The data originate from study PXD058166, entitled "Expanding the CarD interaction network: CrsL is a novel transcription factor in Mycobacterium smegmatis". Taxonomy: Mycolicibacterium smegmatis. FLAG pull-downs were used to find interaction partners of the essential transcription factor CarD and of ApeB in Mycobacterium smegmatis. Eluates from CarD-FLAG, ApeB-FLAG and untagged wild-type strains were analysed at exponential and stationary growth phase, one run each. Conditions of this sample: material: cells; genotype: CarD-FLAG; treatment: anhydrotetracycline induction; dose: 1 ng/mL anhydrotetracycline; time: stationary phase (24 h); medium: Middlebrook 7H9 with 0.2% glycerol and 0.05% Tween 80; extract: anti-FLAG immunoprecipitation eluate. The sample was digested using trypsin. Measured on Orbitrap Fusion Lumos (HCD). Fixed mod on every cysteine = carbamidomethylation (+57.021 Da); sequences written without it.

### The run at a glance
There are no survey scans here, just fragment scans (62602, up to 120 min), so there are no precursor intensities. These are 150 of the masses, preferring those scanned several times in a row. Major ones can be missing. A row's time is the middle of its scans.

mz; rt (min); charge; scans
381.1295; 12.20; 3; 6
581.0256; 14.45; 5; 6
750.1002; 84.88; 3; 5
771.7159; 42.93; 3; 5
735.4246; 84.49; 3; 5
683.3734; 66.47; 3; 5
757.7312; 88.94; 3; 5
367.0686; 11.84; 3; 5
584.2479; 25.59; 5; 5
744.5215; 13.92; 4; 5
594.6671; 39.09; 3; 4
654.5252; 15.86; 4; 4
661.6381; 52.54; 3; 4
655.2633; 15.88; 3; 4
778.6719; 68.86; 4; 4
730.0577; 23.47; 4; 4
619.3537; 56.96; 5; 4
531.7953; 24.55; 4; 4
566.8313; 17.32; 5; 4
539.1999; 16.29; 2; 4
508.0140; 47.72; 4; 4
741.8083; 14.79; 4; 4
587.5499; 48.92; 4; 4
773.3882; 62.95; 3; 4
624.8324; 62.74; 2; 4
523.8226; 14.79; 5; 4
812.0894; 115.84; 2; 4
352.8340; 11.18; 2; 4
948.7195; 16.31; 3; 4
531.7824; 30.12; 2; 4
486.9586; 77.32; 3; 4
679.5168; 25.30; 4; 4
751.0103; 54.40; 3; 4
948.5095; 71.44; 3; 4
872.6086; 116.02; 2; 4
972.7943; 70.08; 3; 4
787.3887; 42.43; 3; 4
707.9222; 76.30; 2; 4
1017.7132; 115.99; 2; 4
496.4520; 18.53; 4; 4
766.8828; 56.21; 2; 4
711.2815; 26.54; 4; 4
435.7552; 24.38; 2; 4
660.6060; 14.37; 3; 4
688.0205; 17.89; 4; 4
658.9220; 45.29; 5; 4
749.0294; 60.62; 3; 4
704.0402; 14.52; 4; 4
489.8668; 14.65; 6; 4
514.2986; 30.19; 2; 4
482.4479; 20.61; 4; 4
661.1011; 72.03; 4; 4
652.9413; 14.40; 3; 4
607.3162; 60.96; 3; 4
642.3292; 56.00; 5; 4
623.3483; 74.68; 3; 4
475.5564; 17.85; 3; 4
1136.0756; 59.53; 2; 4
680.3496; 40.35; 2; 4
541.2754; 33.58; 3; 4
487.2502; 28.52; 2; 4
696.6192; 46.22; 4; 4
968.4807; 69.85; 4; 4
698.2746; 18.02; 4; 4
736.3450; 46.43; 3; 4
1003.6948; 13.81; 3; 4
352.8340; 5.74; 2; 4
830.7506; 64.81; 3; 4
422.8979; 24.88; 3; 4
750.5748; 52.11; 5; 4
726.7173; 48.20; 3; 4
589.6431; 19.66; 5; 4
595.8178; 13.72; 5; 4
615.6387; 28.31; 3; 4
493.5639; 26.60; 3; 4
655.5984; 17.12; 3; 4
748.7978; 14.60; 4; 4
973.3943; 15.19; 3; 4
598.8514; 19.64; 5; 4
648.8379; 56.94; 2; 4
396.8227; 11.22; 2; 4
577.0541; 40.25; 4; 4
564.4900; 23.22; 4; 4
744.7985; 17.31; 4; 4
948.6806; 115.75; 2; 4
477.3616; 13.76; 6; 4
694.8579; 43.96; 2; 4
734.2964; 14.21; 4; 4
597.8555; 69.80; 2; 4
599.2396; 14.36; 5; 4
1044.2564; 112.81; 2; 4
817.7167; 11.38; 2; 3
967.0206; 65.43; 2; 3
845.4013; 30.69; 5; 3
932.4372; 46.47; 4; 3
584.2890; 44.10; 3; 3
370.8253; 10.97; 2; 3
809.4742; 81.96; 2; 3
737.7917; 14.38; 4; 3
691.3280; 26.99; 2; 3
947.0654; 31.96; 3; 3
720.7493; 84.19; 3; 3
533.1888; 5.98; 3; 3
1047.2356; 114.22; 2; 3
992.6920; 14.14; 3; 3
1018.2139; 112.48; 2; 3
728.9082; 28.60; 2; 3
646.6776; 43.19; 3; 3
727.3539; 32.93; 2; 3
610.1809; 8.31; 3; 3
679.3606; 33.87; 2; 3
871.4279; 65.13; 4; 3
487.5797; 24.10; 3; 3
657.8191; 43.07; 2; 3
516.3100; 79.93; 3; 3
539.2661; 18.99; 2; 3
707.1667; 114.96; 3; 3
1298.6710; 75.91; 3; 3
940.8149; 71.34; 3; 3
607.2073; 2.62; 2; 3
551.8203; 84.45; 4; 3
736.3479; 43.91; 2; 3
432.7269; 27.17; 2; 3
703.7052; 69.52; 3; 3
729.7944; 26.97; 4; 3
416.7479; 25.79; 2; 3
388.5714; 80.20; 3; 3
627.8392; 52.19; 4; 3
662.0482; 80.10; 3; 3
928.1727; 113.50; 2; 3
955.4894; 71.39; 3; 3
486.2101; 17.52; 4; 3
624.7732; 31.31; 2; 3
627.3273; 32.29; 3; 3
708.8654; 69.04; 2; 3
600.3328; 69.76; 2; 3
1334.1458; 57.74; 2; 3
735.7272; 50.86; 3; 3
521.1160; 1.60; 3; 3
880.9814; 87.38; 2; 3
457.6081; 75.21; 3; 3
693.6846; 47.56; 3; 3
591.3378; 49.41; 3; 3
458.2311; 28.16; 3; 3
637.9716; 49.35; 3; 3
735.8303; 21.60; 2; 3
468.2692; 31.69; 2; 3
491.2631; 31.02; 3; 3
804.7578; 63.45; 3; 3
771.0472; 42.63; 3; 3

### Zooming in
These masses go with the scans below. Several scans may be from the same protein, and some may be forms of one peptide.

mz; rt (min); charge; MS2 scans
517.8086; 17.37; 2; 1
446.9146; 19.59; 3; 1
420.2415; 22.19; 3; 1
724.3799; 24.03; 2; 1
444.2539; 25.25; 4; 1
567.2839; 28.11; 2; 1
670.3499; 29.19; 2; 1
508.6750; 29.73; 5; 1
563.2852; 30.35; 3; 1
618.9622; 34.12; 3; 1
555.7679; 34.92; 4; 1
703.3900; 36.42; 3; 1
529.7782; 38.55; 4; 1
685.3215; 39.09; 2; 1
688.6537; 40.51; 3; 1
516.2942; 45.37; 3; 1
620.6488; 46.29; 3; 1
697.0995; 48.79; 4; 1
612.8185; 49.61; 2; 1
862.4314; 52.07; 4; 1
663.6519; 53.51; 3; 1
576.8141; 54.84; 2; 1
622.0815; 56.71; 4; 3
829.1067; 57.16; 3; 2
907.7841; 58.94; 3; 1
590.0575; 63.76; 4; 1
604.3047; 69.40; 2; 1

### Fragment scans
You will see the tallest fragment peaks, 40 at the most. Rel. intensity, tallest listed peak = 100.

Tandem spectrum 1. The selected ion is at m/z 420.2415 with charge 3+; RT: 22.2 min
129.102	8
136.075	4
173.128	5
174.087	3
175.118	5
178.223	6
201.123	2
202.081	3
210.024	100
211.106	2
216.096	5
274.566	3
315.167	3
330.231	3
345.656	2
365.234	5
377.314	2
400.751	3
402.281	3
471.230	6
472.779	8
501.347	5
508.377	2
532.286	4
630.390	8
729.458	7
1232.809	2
Sequence: NSLSGAVEVVKR, probability 0.99
What each peak is: y9(2+) 472.779, y5 630.390, y6 729.458, y4 501.347, y6(2+) 365.234, int. SGA 216.096, y1 175.118, y7(2+) 400.751, y3 402.281, a2 174.087, b3 315.167, b2 202.081

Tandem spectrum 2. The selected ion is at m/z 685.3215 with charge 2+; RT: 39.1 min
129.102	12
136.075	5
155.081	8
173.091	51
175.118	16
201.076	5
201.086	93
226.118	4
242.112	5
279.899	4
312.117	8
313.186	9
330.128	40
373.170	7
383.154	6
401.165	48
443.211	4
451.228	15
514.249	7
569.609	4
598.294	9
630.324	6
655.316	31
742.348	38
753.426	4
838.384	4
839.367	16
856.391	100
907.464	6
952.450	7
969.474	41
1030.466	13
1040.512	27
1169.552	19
Sequence: AEEAINSGFFER, probability 0.99
What each peak is: y7 856.391, b2 201.086, a2 173.091, b4 401.165, y8 969.474, b3 330.128, y6 742.348, y5 655.316, y9 1040.512, y10 1169.552, y1 175.118, y7-NH3 839.367, y3 451.228, y4 598.294, b3-H2O 312.117, b5 514.249, a4 373.170, y8-NH3 952.450, b4-H2O 383.154, int. EEAI 443.211, y7-H2O 838.384

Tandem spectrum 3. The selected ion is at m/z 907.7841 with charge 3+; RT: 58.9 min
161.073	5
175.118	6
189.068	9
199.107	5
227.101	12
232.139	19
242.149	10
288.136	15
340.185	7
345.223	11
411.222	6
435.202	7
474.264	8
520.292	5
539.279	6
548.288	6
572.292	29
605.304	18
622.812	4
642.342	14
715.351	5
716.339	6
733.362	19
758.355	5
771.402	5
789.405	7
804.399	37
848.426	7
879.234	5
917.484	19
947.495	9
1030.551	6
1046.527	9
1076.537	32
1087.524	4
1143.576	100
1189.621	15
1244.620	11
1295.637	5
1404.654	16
Sequence: GMVFLGKDVEIQCTPELAQMEIGR, probability 0.99
What each peak is: y10 1143.576, y7 804.399, b10 1076.537, y10(2+) 572.292, y2 232.139, y8 917.484, y6 733.362, b6 605.304, y12 1404.654, b11 1189.621, b3 288.136, int. PE 227.101, y11 1244.620, y3 345.223, int. IQ 242.149, y9 1046.527, b9 947.495, b2 189.068, y4 474.264, b8 848.426, int. PEL 340.185, b4 435.202, b5 548.288, int. PELAQ 539.279, y1 175.118, y6-NH3 716.339, int. PELA 411.222, a5 520.292, a2 161.073, int. TP 199.107, y6-H2O 715.351, y11(2+) 622.812, y19(2+) 1087.524

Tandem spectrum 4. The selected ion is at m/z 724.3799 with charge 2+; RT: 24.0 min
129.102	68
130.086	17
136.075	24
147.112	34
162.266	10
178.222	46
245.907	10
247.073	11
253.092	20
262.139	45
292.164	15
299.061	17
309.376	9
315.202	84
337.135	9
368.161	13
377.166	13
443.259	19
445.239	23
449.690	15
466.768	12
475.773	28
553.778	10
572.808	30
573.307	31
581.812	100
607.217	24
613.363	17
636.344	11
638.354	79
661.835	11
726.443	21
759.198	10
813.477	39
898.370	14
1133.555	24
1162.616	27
Sequence: GDIPDHSIAVGAPAK, probability 0.99
What each peak is: y12(2+) 581.812, y3 315.202, y13(2+) 638.354, y1-H2O 129.102, y9 813.477, y1 147.112, y12-H2O(2+) 13C 573.307, y12-H2O(2+) 572.808, y10(2+) 475.773, y12 1162.616, b12 1133.555, y8 726.443, int. DH 253.092, y5 443.259, y7 613.363, y1-NH3 130.086, y10-H2O(2+) 466.768

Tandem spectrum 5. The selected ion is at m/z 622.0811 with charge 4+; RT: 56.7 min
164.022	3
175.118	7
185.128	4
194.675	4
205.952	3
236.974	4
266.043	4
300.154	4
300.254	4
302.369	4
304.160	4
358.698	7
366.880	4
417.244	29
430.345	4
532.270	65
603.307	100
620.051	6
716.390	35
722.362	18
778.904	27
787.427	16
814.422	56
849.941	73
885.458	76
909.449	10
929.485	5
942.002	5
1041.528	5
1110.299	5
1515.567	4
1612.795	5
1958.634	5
Sequence: KLAWETSAAERAELAAALADIER, probability 0.99
What each peak is: y5 603.307, b17(2+) 885.458, b16(2+) 849.941, y4 532.270, b15(2+) 814.422, y6 716.390, y3 417.244, b14(2+) 778.904, b13(2+) 722.362, y7 787.427, y1 175.118, y6(2+) 358.698, b18(2+) 942.002, y18(2+) 929.485, y2 304.160, int. LAD 300.154, int. LA 185.128

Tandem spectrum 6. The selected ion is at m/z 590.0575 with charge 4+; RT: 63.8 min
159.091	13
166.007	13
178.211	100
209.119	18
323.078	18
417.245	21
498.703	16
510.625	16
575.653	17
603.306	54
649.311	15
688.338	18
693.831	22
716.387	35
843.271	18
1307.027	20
Relative to scan 5, this peptide measures about 128.09 Da lighter. The peaks in common include that scan's y3, y5 and y6.
Sequence: LAWETSAAERAELAAALADIER, probability 0.60
What each peak is: y5 603.306, y6 716.387, y3 417.245, b6 688.338, b12-H2O(2+) 649.311, imm. W 159.091

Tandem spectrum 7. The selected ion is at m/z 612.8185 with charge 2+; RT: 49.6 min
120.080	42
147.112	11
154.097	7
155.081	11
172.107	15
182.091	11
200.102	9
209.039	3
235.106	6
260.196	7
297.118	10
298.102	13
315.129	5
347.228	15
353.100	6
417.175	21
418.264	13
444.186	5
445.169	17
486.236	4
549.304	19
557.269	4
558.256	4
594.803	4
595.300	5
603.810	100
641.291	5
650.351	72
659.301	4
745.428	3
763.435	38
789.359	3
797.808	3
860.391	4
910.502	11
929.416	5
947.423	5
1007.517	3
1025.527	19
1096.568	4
Sequence: QADFLTMASLK, probability 0.99
What each peak is: precursor-H2O(2+) 603.810, y6 650.351, imm. F 120.080, y7 763.435, y5 549.304, y9 1025.527, b4-NH3 445.169, a2 172.107, y3 347.228, y4 418.264, b3-NH3 298.102, y1 147.112, y8 910.502, b2-H2O 182.091, b3-H2O 297.118, b2 200.102, y2 260.196, b4-H2O 444.186, b3 315.129, b9-H2O 947.423, b5-H2O 557.269, b6-NH3 659.301, b8-H2O 860.391, b5-NH3 558.256, y10 1096.568, y9-H2O 1007.517, b7-H2O 789.359, y7-H2O 745.428

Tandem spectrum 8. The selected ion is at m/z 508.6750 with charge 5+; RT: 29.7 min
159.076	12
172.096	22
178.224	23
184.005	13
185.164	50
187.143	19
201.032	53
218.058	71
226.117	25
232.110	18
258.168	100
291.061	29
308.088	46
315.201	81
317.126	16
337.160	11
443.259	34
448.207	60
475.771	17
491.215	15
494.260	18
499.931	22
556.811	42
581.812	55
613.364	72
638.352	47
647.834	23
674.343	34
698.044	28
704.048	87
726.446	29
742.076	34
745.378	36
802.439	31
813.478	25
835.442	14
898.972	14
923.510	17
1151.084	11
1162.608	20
Relative to scan 4, the neutral mass is about 1091.59 Da heavier. Recurring here: scan 4's y5, y7, y8, y9, y10(2+), y12, y12(2+) and y13(2+).
Sequence: GCVLGAHAVVKGDIPDHSIAVGAPAK, probability 0.90
What each peak is: y22(3+) 704.048, y3 315.201, y7 613.364, b2 218.058, y12(2+) 581.812, y13(2+) 638.352, y5 443.259, y8 726.446, y9 813.478, int. GAP 226.117, y12 1162.608, y10(2+) 475.771, b3 317.126, int. GAHA 337.160

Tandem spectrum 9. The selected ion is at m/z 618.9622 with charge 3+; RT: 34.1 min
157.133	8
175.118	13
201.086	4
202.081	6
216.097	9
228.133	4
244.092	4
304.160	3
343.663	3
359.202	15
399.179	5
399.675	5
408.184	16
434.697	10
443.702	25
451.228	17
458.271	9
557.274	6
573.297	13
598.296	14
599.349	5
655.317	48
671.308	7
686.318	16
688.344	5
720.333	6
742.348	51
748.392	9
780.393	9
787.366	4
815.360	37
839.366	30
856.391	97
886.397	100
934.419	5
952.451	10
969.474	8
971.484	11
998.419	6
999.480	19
Against scan 2, the neutral mass is about 485.24 Da heavier. Shared peaks include that scan's y1, y3, y4, y5, y6, y7 and y8. Shifted by that mass: that scan's b2 to 686.318 (b6 here), b3 to 815.360 (b7 here), b4 to 886.397 (b8 here), b5 to 999.480 (b9 here).
Sequence: SQNRAEEAINSGFFER, probability 0.99
What each peak is: b8 886.397, y7 856.391, y6 742.348, y5 655.317, b7 815.360, y7-NH3 839.366, b8(2+) 443.702, b9 999.480, y3 451.228, b7(2+) 408.184, b6 686.318, y4 598.296, y1 175.118, a9 971.484, y8-NH3 952.451, b8-H2O(2+) 434.697, b2 216.097, y8 969.474, b5 557.274, int. NS 202.081, b7-NH3(2+) 399.675, b7-H2O(2+) 399.179, a7 787.366, int. AE 201.086, int. IN 228.133, b6(2+) 343.663, y2 304.160
Looks chimeric with: KKGGEVEFVSADQVDYM(+15.99)DVSPR (4+), giving y3 359.202, y4 458.271, y5 573.297, b6 599.349, y6 720.333, y8 998.419

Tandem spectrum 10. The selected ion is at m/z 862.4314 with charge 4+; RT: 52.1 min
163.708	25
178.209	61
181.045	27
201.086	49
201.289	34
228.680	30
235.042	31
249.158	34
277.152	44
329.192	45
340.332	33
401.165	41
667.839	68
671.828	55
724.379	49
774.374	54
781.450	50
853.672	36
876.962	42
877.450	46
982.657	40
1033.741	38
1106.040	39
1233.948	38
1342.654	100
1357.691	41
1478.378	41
Sequence: AEEAINSGFFEREITPVTLPDGTVVSKDDGPR, probability 0.60
What each peak is: y13 1342.654, y13(2+) 671.828, y7 774.374, b2 201.086, y3 329.192, y17(2+) 876.962, b4 401.165, y25-H2O(2+) 1357.691

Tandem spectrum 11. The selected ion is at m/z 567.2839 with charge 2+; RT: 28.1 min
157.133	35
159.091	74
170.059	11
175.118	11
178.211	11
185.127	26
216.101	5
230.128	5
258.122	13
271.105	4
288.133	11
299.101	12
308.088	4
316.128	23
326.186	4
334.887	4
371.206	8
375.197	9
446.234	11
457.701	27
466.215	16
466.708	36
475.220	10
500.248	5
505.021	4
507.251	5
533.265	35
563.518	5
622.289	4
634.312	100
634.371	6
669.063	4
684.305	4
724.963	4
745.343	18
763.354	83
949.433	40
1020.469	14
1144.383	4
Sequence: LAWETSAAER, probability 0.99
What each peak is: y6 634.312, y7 763.354, imm. W 159.091, y8 949.433, y8-NH3(2+) 466.708, a2 157.133, y5 533.265, b2 185.127, int. WE 316.128, y7-H2O 745.343, y8-H2O(2+) 466.215, y9 1020.469, int. AW 258.122, y4 446.234, int. WE-CO 288.133, y1 175.118, y8(2+) 475.220, y3 375.197, b3 371.206, int. AW-CO 230.128, b4 500.248

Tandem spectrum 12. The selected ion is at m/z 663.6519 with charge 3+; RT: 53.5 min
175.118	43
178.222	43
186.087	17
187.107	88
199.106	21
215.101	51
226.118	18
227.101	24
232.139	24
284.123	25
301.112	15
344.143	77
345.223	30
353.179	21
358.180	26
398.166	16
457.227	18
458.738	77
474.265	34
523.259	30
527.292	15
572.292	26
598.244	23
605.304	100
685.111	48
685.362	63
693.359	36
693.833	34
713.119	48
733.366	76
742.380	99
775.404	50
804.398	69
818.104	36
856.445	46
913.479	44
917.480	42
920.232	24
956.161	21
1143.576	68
Relative to scan 3, this peptide measures about 732.40 Da lighter. The peaks in common include scan 3's y2, y3, y4, y6, y7, y8, y10 and y10(2+). Moved by the same mass: scan 3's b9 to 215.101 (b2 here), b10 to 344.143 (b3 here), b11 to 457.227 (b4 here).
Sequence: DVEIQCTPELAQMEIGR, probability 0.99
What each peak is: y5 605.304, a2 187.107, b3 344.143, y6 733.366, y7 804.398, y10 1143.576, b2 215.101, y1 175.118, y8 917.480, y4 474.265, y3 345.223, y10(2+) 572.292, y6-H2O(2+) 358.180, int. PE 227.101, y2 232.139, int. TP 199.106, b4 457.227

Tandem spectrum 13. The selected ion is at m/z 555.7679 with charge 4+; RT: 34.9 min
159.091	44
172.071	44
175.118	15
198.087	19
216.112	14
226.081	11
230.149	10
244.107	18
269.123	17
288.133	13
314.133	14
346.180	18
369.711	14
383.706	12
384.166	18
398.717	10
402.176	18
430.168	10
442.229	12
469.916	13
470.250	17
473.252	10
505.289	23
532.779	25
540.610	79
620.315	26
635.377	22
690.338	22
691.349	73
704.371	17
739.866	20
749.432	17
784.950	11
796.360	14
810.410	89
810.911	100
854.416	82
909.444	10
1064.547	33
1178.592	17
Sequence: GNADGWPDTKNPLYADAMKR, probability 0.99
What each peak is: y14(2+) 13C 810.911, y14(2+) 810.410, y7 854.416, y14(3+) 540.610, y6 691.349, imm. W 159.091, b2 172.071, y9 1064.547, y5 620.315, y9(2+) 532.779, y4 505.289, y6(2+) 346.180, int. GW 244.107, y10 1178.592, y12(2+) 704.371, y12(3+) 13C 470.250, y1 175.118, int. PDT 314.133, int. GW-CO 216.112, y12(3+) 469.916, int. PDTK 442.229, b3-NH3 226.081, int. ADGW 430.168, int. TK 230.149

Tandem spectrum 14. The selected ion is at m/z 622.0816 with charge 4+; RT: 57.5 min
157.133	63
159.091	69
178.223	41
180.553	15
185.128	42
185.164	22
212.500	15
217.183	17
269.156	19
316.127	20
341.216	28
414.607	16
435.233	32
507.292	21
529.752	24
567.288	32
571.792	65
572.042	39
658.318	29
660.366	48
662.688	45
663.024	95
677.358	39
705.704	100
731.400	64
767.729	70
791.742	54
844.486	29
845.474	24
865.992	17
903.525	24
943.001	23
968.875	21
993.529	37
Sequence: LAWETSAAERAELAAALADIERK, probability 0.90
What each peak is: y20(3+) 705.704, y19(3+) 13C 663.024, y21(3+) 767.729, imm. W 159.091, y6 731.400, a2 157.133, y5 660.366, y19(3+) 662.688, b2 185.128, y19(2+) 993.529, y7 844.486, b12(2+) 658.318, y18(2+) 943.001, int. WE 316.127

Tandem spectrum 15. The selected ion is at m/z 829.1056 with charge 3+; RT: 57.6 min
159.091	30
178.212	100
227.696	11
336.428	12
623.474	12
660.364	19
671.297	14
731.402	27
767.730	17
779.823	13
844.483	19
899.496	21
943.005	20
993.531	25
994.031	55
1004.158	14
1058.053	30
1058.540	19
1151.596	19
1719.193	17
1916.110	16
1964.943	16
The same neutral mass as scan 14, at another charge and at about the same time. The peaks in common include scan 14's y5, y6, y7, y18(2+), y19(2+) and y21(3+).
Sequence: LAWETSAAERAELAAALADIERK, probability 0.90
What each peak is: y19(2+) 13C 994.031, imm. W 159.091, y20(2+) 1058.053, y6 731.402, y19(2+) 993.531, y17(2+) 899.496, y18(2+) 943.005, y5 660.364, y7 844.483, y21(3+) 767.730

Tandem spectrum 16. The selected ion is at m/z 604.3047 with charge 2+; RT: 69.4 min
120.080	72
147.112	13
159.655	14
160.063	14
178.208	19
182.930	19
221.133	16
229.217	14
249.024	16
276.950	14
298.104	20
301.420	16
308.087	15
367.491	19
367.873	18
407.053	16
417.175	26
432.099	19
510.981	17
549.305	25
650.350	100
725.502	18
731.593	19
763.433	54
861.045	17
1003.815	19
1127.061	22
Compared with scan 7, the neutral mass is about 17.03 Da lighter. Recurring here: scan 7's y1, y5, y6 and y7. Moved by the same mass: that scan's b3 to 298.104.
Sequence: (-17.03)-QADFLTMASLK, probability 0.99
What each peak is: y6 650.350, imm. F 120.080, y7 763.433, y5 549.305, b3 298.104, y1 147.112

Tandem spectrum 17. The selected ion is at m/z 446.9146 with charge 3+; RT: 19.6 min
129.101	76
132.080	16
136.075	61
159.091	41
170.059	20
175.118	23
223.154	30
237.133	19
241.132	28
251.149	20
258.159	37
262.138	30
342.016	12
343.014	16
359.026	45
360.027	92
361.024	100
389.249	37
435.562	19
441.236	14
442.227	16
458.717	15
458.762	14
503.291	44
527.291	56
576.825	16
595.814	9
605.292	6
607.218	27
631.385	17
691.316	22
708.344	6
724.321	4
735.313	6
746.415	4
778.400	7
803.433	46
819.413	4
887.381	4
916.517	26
Sequence: WVHIGDKNTIR, probability 0.99
What each peak is: y9(2+) 527.291, y7 803.433, y4 503.291, imm. W 159.091, a2 258.159, y3 389.249, y8 916.517, y1 175.118, y5 631.385, y10(2+) 576.825, y8(2+) 458.762, precursor-NH3(3+) 441.236, b6 708.344, y6 746.415, b7-NH3 819.413

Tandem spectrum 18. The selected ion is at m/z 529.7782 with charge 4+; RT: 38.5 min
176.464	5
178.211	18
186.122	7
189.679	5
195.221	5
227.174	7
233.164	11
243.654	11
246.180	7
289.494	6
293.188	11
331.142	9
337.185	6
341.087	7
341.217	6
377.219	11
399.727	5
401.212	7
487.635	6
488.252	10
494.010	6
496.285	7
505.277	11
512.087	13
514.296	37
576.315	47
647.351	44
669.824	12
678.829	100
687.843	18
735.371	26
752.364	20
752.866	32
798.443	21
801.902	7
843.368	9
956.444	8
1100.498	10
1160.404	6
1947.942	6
Sequence: AGKGSLVEMRPDDLAAQMVK, probability 0.99
What each peak is: b13(2+) 678.829, y5 576.315, y6 647.351, b6 514.296, y13(2+) 13C 752.866, b14(2+) 735.371, y13(2+) 752.364, y12(2+) 687.843, b13-H2O(2+) 669.824, y4 505.277, y3 377.219, y4-NH3 488.252, int. AQM 331.142, y14(2+) 801.902, b6-H2O 496.285, y2 246.180, int. GK 186.122, b5 401.212

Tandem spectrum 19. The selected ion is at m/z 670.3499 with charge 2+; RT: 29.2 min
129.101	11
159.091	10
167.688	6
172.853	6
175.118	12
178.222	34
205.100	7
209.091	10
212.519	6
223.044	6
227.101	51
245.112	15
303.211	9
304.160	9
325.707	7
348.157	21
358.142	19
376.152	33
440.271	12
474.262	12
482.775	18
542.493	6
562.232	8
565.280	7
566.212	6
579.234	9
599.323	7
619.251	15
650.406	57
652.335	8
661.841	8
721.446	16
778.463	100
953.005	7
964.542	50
Sequence: (+42.01)-TTMWGAPIHKR, probability 0.99
What each peak is: y7 778.463, y5 650.406, b2-H2O 227.101, y8 964.542, b3 376.152, a3 348.157, b3-H2O 358.142, y8(2+) 482.775, y6 721.446, b5 619.251, b2 245.112, y3 440.271, y8-NH3(2+) 474.262, y1 175.118, imm. W 159.091, y2 303.211, b4 562.232, y5(2+) 325.707

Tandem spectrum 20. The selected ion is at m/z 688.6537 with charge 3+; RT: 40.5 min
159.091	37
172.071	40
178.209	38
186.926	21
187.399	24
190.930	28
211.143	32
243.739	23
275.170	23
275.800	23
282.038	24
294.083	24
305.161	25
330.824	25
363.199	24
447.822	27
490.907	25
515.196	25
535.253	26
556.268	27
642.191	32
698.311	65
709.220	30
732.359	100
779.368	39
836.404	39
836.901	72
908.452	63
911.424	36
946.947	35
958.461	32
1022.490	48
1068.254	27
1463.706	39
Relative to scan 13, this peptide measures about 156.10 Da lighter. Shared peaks include that scan's b2. Shifted by that mass, divided by the ion's charge: scan 13's y6 to 535.253 (y5 here), y7 to 698.311 (y6 here), y9 to 908.452 (y8 here), y10 to 1022.490 (y9 here), y14(2+) to 732.359 (y13(2+) here).
Sequence: GNADGWPDTKNPLYADAMK, probability 0.90
What each peak is: y13(2+) 732.359, y6 698.311, y8 908.452, y9 1022.490, b2 172.071, y13 1463.706, imm. W 159.091, y16(2+) 911.424, y17(2+) 946.947, int. PL 211.143, int. PDTKN 556.268, y5 535.253

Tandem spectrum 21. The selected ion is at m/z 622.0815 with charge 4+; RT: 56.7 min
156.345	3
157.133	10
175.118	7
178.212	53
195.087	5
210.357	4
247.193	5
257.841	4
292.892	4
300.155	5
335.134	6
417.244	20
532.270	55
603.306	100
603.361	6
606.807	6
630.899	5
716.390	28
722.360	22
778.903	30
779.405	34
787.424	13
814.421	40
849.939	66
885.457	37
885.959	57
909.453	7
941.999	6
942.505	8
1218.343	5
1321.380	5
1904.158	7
Same precursor as scan 5 and at about the same time. Recurring here: scan 5's b17(2+), b18(2+), y1, y3, y4, y5, y6 and y7.
Sequence: KLAWETSAAERAELAAALADIER, probability 0.90
What each peak is: y5 603.306, b16(2+) 849.939, b17(2+) 13C 885.959, y4 532.270, b15(2+) 814.421, b17(2+) 885.457, b14(2+) 13C 779.405, b14(2+) 778.903, y6 716.390, b13(2+) 722.360, y3 417.244, y7 787.424, b18(2+) 13C 942.505, y1 175.118, b18(2+) 941.999, int. LAD 300.155

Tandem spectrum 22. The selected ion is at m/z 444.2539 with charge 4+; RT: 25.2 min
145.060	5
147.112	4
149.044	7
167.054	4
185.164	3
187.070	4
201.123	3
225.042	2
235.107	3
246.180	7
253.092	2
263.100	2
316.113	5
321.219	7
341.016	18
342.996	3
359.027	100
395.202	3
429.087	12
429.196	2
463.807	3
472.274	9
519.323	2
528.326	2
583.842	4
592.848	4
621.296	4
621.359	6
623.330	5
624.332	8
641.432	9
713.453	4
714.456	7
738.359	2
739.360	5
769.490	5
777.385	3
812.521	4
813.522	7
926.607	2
Against scan 4, the neutral mass is about 326.24 Da heavier. Recurring here: scan 4's y1. Moved by the same mass: that scan's y3 to 641.432 (y6 here), y5 to 769.490 (y8 here).
Sequence: GDIPDHSIAVGAPAKVVK, probability 0.60
What each peak is: y6 641.432, y6(2+) 321.219, y2 246.180, y8 769.490, a2 145.060, y1 147.112

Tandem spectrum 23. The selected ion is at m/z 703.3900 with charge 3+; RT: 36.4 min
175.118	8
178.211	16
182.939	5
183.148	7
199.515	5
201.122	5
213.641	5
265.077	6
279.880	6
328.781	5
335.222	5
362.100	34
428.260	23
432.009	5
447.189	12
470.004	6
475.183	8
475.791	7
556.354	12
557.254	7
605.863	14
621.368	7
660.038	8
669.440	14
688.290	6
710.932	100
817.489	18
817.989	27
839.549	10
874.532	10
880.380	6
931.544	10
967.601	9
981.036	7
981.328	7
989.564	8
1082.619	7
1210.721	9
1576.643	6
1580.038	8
Sequence: MDDINVPIKDQGIIKGPVR, probability 0.99
What each peak is: y13(2+) 710.932, b3 362.100, y15(2+) 13C 817.989, y4 428.260, y15(2+) 817.489, y6 669.440, y11(2+) 605.863, a4 447.189, y5 556.354, y8 839.549, y17(2+) 931.544, y11 1210.721, y9 967.601, b4 475.183, y1 175.118, y17(3+) 621.368, y9-NH3(2+) 475.791, y10 1082.619, b6 688.290, y6(2+) 335.222

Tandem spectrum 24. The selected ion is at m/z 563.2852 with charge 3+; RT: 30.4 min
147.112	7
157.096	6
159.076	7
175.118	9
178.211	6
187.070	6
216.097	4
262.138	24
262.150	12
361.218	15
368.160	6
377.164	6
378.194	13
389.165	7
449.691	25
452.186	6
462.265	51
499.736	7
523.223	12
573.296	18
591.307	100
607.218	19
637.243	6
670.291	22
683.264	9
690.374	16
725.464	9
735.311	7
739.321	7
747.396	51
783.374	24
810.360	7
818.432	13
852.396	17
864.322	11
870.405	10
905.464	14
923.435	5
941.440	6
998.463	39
Sequence: AGEGHAFISAGVETVSR, probability 0.99
What each peak is: y5 591.307, y4 462.265, y7 747.396, b11 998.463, b8 783.374, b7 670.291, y5-H2O 573.296, b9-H2O 852.396, y6 690.374, y3 361.218, y9 905.464, y8 818.432, b6 523.223, y2 262.150, b9 870.405, y1 175.118, int. SA 159.076, b11(2+) 499.736, b10 941.440, int. GE 187.070, int. GV 157.096, b5 452.186, b10-H2O 923.435, int. SAG 216.097

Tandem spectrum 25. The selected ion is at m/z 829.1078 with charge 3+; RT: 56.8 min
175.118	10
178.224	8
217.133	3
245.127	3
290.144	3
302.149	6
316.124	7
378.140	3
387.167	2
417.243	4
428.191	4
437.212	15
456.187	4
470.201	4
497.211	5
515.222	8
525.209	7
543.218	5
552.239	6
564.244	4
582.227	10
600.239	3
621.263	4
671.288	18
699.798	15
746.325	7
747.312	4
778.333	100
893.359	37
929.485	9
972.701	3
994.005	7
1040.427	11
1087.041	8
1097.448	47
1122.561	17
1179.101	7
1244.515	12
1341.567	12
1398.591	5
The same neutral mass as scan 5, in a different charge state and at about the same time. Recurring here: that scan's y1, y3 and y18(2+).
Sequence: KLAWETSAAERAELAAALADIER, probability 0.90
What each peak is: y21(2+) 1122.561, y1 175.118, y18(2+) 929.485, y20(2+) 1087.041, y22(2+) 1179.101, y19(2+) 994.005, y3 417.243

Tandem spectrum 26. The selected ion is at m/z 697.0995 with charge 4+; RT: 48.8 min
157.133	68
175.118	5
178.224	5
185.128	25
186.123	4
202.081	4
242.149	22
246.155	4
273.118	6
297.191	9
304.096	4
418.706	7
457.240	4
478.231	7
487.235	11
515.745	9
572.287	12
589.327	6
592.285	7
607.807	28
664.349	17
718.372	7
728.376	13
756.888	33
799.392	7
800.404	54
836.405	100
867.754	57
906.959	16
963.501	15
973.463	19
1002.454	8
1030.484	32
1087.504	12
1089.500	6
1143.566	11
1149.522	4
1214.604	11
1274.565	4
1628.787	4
Sequence: ALGMDEDKLNVSGGAIALGHPFGMTGAR, probability 0.99
What each peak is: y8 836.405, a2 157.133, y26(3+) 867.754, y17(2+) 800.404, y16(2+) 756.888, y10 1030.484, y12(2+) 607.807, b2 185.128, b3 242.149, b9 973.463, y13(2+) 664.349, b19(2+) 906.959, y20(2+) 963.501, y15(2+) 728.376, b10 1087.504, y11(2+) 572.287, y12 1214.604, y11 1143.566, b9(2+) 487.235, y10(2+) 515.745, y8(2+) 418.706, y6 592.285, b9-H2O(2+) 478.231, int. SGGA 273.118, y1 175.118, int. SGG 202.081, int. GMD 304.096, y2 246.155

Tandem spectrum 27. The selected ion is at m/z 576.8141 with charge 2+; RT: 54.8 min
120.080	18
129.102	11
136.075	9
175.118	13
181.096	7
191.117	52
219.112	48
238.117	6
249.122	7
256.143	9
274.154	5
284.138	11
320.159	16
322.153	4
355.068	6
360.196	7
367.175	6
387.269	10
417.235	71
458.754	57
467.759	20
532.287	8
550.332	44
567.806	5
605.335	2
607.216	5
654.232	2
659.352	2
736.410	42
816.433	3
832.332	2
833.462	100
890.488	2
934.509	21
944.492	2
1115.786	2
Sequence: AFTPWYLVR, probability 0.99
What each peak is: y6 833.462, y6(2+) 417.235, y7-H2O(2+) 458.754, a2 191.117, b2 219.112, y4 550.332, y5 736.410, y7 934.509, y7(2+) 467.759, imm. F 120.080, b3 320.159, y1 175.118, int. PW 284.138, y3 387.269, imm. Y 136.075, int. PW-CO 256.143, y8-H2O(2+) 532.287, y5-NH3(2+) 360.196, int. FT 249.122, precursor-H2O(2+) 567.806, y6-NH3 816.433, int. PWYLV 659.352

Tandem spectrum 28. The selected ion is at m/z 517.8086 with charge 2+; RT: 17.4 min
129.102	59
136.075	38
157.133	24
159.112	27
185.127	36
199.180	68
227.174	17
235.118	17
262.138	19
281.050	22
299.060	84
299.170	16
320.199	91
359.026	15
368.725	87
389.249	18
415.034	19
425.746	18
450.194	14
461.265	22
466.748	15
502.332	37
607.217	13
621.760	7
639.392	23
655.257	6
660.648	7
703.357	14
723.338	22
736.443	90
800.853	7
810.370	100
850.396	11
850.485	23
Sequence: LANPHIITR, probability 0.99
What each peak is: y5(2+) 320.199, y6 736.443, y6(2+) 368.725, int. II-CO 199.180, y4 502.332, b2 185.127, a2 157.133, y7 850.485, y5 639.392, y8(2+) 461.265, y7(2+) 425.746, y3 389.249, int. PH 235.118, int. II 227.174, b3 299.170

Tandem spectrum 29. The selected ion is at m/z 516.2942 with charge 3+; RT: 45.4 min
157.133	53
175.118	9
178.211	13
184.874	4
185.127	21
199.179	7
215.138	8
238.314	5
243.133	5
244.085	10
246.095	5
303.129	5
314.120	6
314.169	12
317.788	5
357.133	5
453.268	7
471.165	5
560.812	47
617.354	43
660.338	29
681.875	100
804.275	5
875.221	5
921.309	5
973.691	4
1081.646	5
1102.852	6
Sequence: AIELSGASNLLFRR, probability 0.90
What each peak is: y12(2+) 681.875, a2 157.133, y10(2+) 560.812, y11(2+) 617.354, b2 185.127, b3 314.169, y1 175.118, int. IE-CO 215.138, y7(2+) 453.268, int. IE 243.133, int. SGAS 303.129

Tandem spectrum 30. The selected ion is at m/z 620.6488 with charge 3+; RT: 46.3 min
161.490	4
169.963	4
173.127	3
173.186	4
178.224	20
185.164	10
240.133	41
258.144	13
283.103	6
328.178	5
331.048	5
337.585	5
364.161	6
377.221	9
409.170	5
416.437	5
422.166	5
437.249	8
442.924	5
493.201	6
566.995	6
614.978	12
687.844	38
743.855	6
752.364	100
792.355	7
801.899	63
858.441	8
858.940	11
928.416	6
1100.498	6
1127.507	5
Compared with scan 18, this peptide measures about 256.16 Da lighter. Shared peaks include that scan's y3, y12(2+), y13(2+) and y14(2+). Moved by the same mass: scan 18's b6 to 258.144 (b3 here).
Sequence: GSLVEMRPDDLAAQMVK, probability 0.90
What each peak is: y13(2+) 752.364, y14(2+) 801.899, b3-H2O 240.133, y12(2+) 687.844, b3 258.144, y15(2+) 13C 858.940, y3 377.221, y15(2+) 858.441, y13-NH3(2+) 743.855, b10 1100.498

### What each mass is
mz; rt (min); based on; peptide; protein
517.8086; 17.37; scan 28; LANPHIITR; Hexapeptide transferase family protein (I7FB24)
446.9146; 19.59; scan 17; WVHIGDKNTIR; Hexapeptide transferase family protein (I7FB24)
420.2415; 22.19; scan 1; NSLSGAVEVVKR; dapD
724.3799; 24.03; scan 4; GDIPDHSIAVGAPAK; Hexapeptide transferase family protein (I7FB24)
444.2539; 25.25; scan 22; GDIPDHSIAVGAPAKVVK (uncertain); Hexapeptide transferase family protein (I7FB24), if the peptide is right
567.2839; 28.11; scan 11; LAWETSAAER; Hexapeptide transferase family protein (I7FB24)
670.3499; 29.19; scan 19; (+42.01)-TTMWGAPIHKR; Hexapeptide transferase family protein (I7FB24)
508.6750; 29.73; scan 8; GCVLGAHAVVKGDIPDHSIAVGAPAK; Hexapeptide transferase family protein (I7FB24)
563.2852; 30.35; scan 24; AGEGHAFISAGVETVSR; Beta-ketoadipyl CoA thiolase (A0R2Y1)
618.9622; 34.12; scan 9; SQNRAEEAINSGFFER; Beta-ketoadipyl CoA thiolase (A0R2Y1)
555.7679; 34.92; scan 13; GNADGWPDTKNPLYADAMKR; Beta-ketoadipyl CoA thiolase (A0R2Y1)
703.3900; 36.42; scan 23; MDDINVPIKDQGIIKGPVR; Hexapeptide transferase family protein (I7FB24)
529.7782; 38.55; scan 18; AGKGSLVEMRPDDLAAQMVK; Beta-ketoadipyl CoA thiolase (A0R2Y1)
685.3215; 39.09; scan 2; AEEAINSGFFER; Beta-ketoadipyl CoA thiolase (A0R2Y1)
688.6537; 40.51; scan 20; GNADGWPDTKNPLYADAMK; Beta-ketoadipyl CoA thiolase (A0R2Y1)
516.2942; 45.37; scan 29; AIELSGASNLLFRR; dapD
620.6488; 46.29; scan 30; GSLVEMRPDDLAAQMVK; Beta-ketoadipyl CoA thiolase (A0R2Y1)
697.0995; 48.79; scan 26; ALGMDEDKLNVSGGAIALGHPFGMTGAR; Beta-ketoadipyl CoA thiolase (A0R2Y1)
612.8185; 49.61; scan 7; QADFLTMASLK; Hexapeptide transferase family protein (I7FB24)
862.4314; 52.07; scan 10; AEEAINSGFFEREITPVTLPDGTVVSKDDGPR (uncertain); Beta-ketoadipyl CoA thiolase (A0R2Y1), if the peptide is right
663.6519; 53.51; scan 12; DVEIQCTPELAQMEIGR; Hexapeptide transferase family protein (I7FB24)
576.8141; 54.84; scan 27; AFTPWYLVR; Hexapeptide transferase family protein (I7FB24)
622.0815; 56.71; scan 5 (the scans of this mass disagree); KLAWETSAAERAELAAALADIER; Hexapeptide transferase family protein (I7FB24)
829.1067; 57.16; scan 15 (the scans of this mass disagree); LAWETSAAERAELAAALADIERK; Hexapeptide transferase family protein (I7FB24)
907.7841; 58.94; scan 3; GMVFLGKDVEIQCTPELAQMEIGR; Hexapeptide transferase family protein (I7FB24)
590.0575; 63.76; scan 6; LAWETSAAERAELAAALADIER (uncertain); Hexapeptide transferase family protein (I7FB24), if the peptide is right
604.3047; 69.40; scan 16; (-17.03)-QADFLTMASLK; Hexapeptide transferase family protein (I7FB24)

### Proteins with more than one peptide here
- Scans 1 and 29: 2 peptides of 2,3,4,5-tetrahydropyridine-2,6-dicarboxylate N-succinyltransferase (dapD, A0R2G5). These scans cover residues 275-300 of its 314 residues.
- Scans 2, 9, 13, 18, 20, 24, 26 and 30: 8 peptides of Beta-ketoadipyl CoA thiolase (MSMEG_5273, A0R2Y1). These scans cover residues 17-36, 106-122, 126-145, 197-212 and 341-368 of its 405 residues. Scan 10 may belong here too.
- Scans 3, 4, 5, 7, 8, 11, 12, 14, 15, 16, 17, 19, 21, 23, 25, 27 and 28: 13 peptides of Hexapeptide transferase family protein (MSMEI_1024, I7FB24). These scans cover residues 2-12, 23-33, 40-48, 57-100, 147-165, 187-212 and 218-241 of its 247 residues. Scans 6 and 22 may belong here too.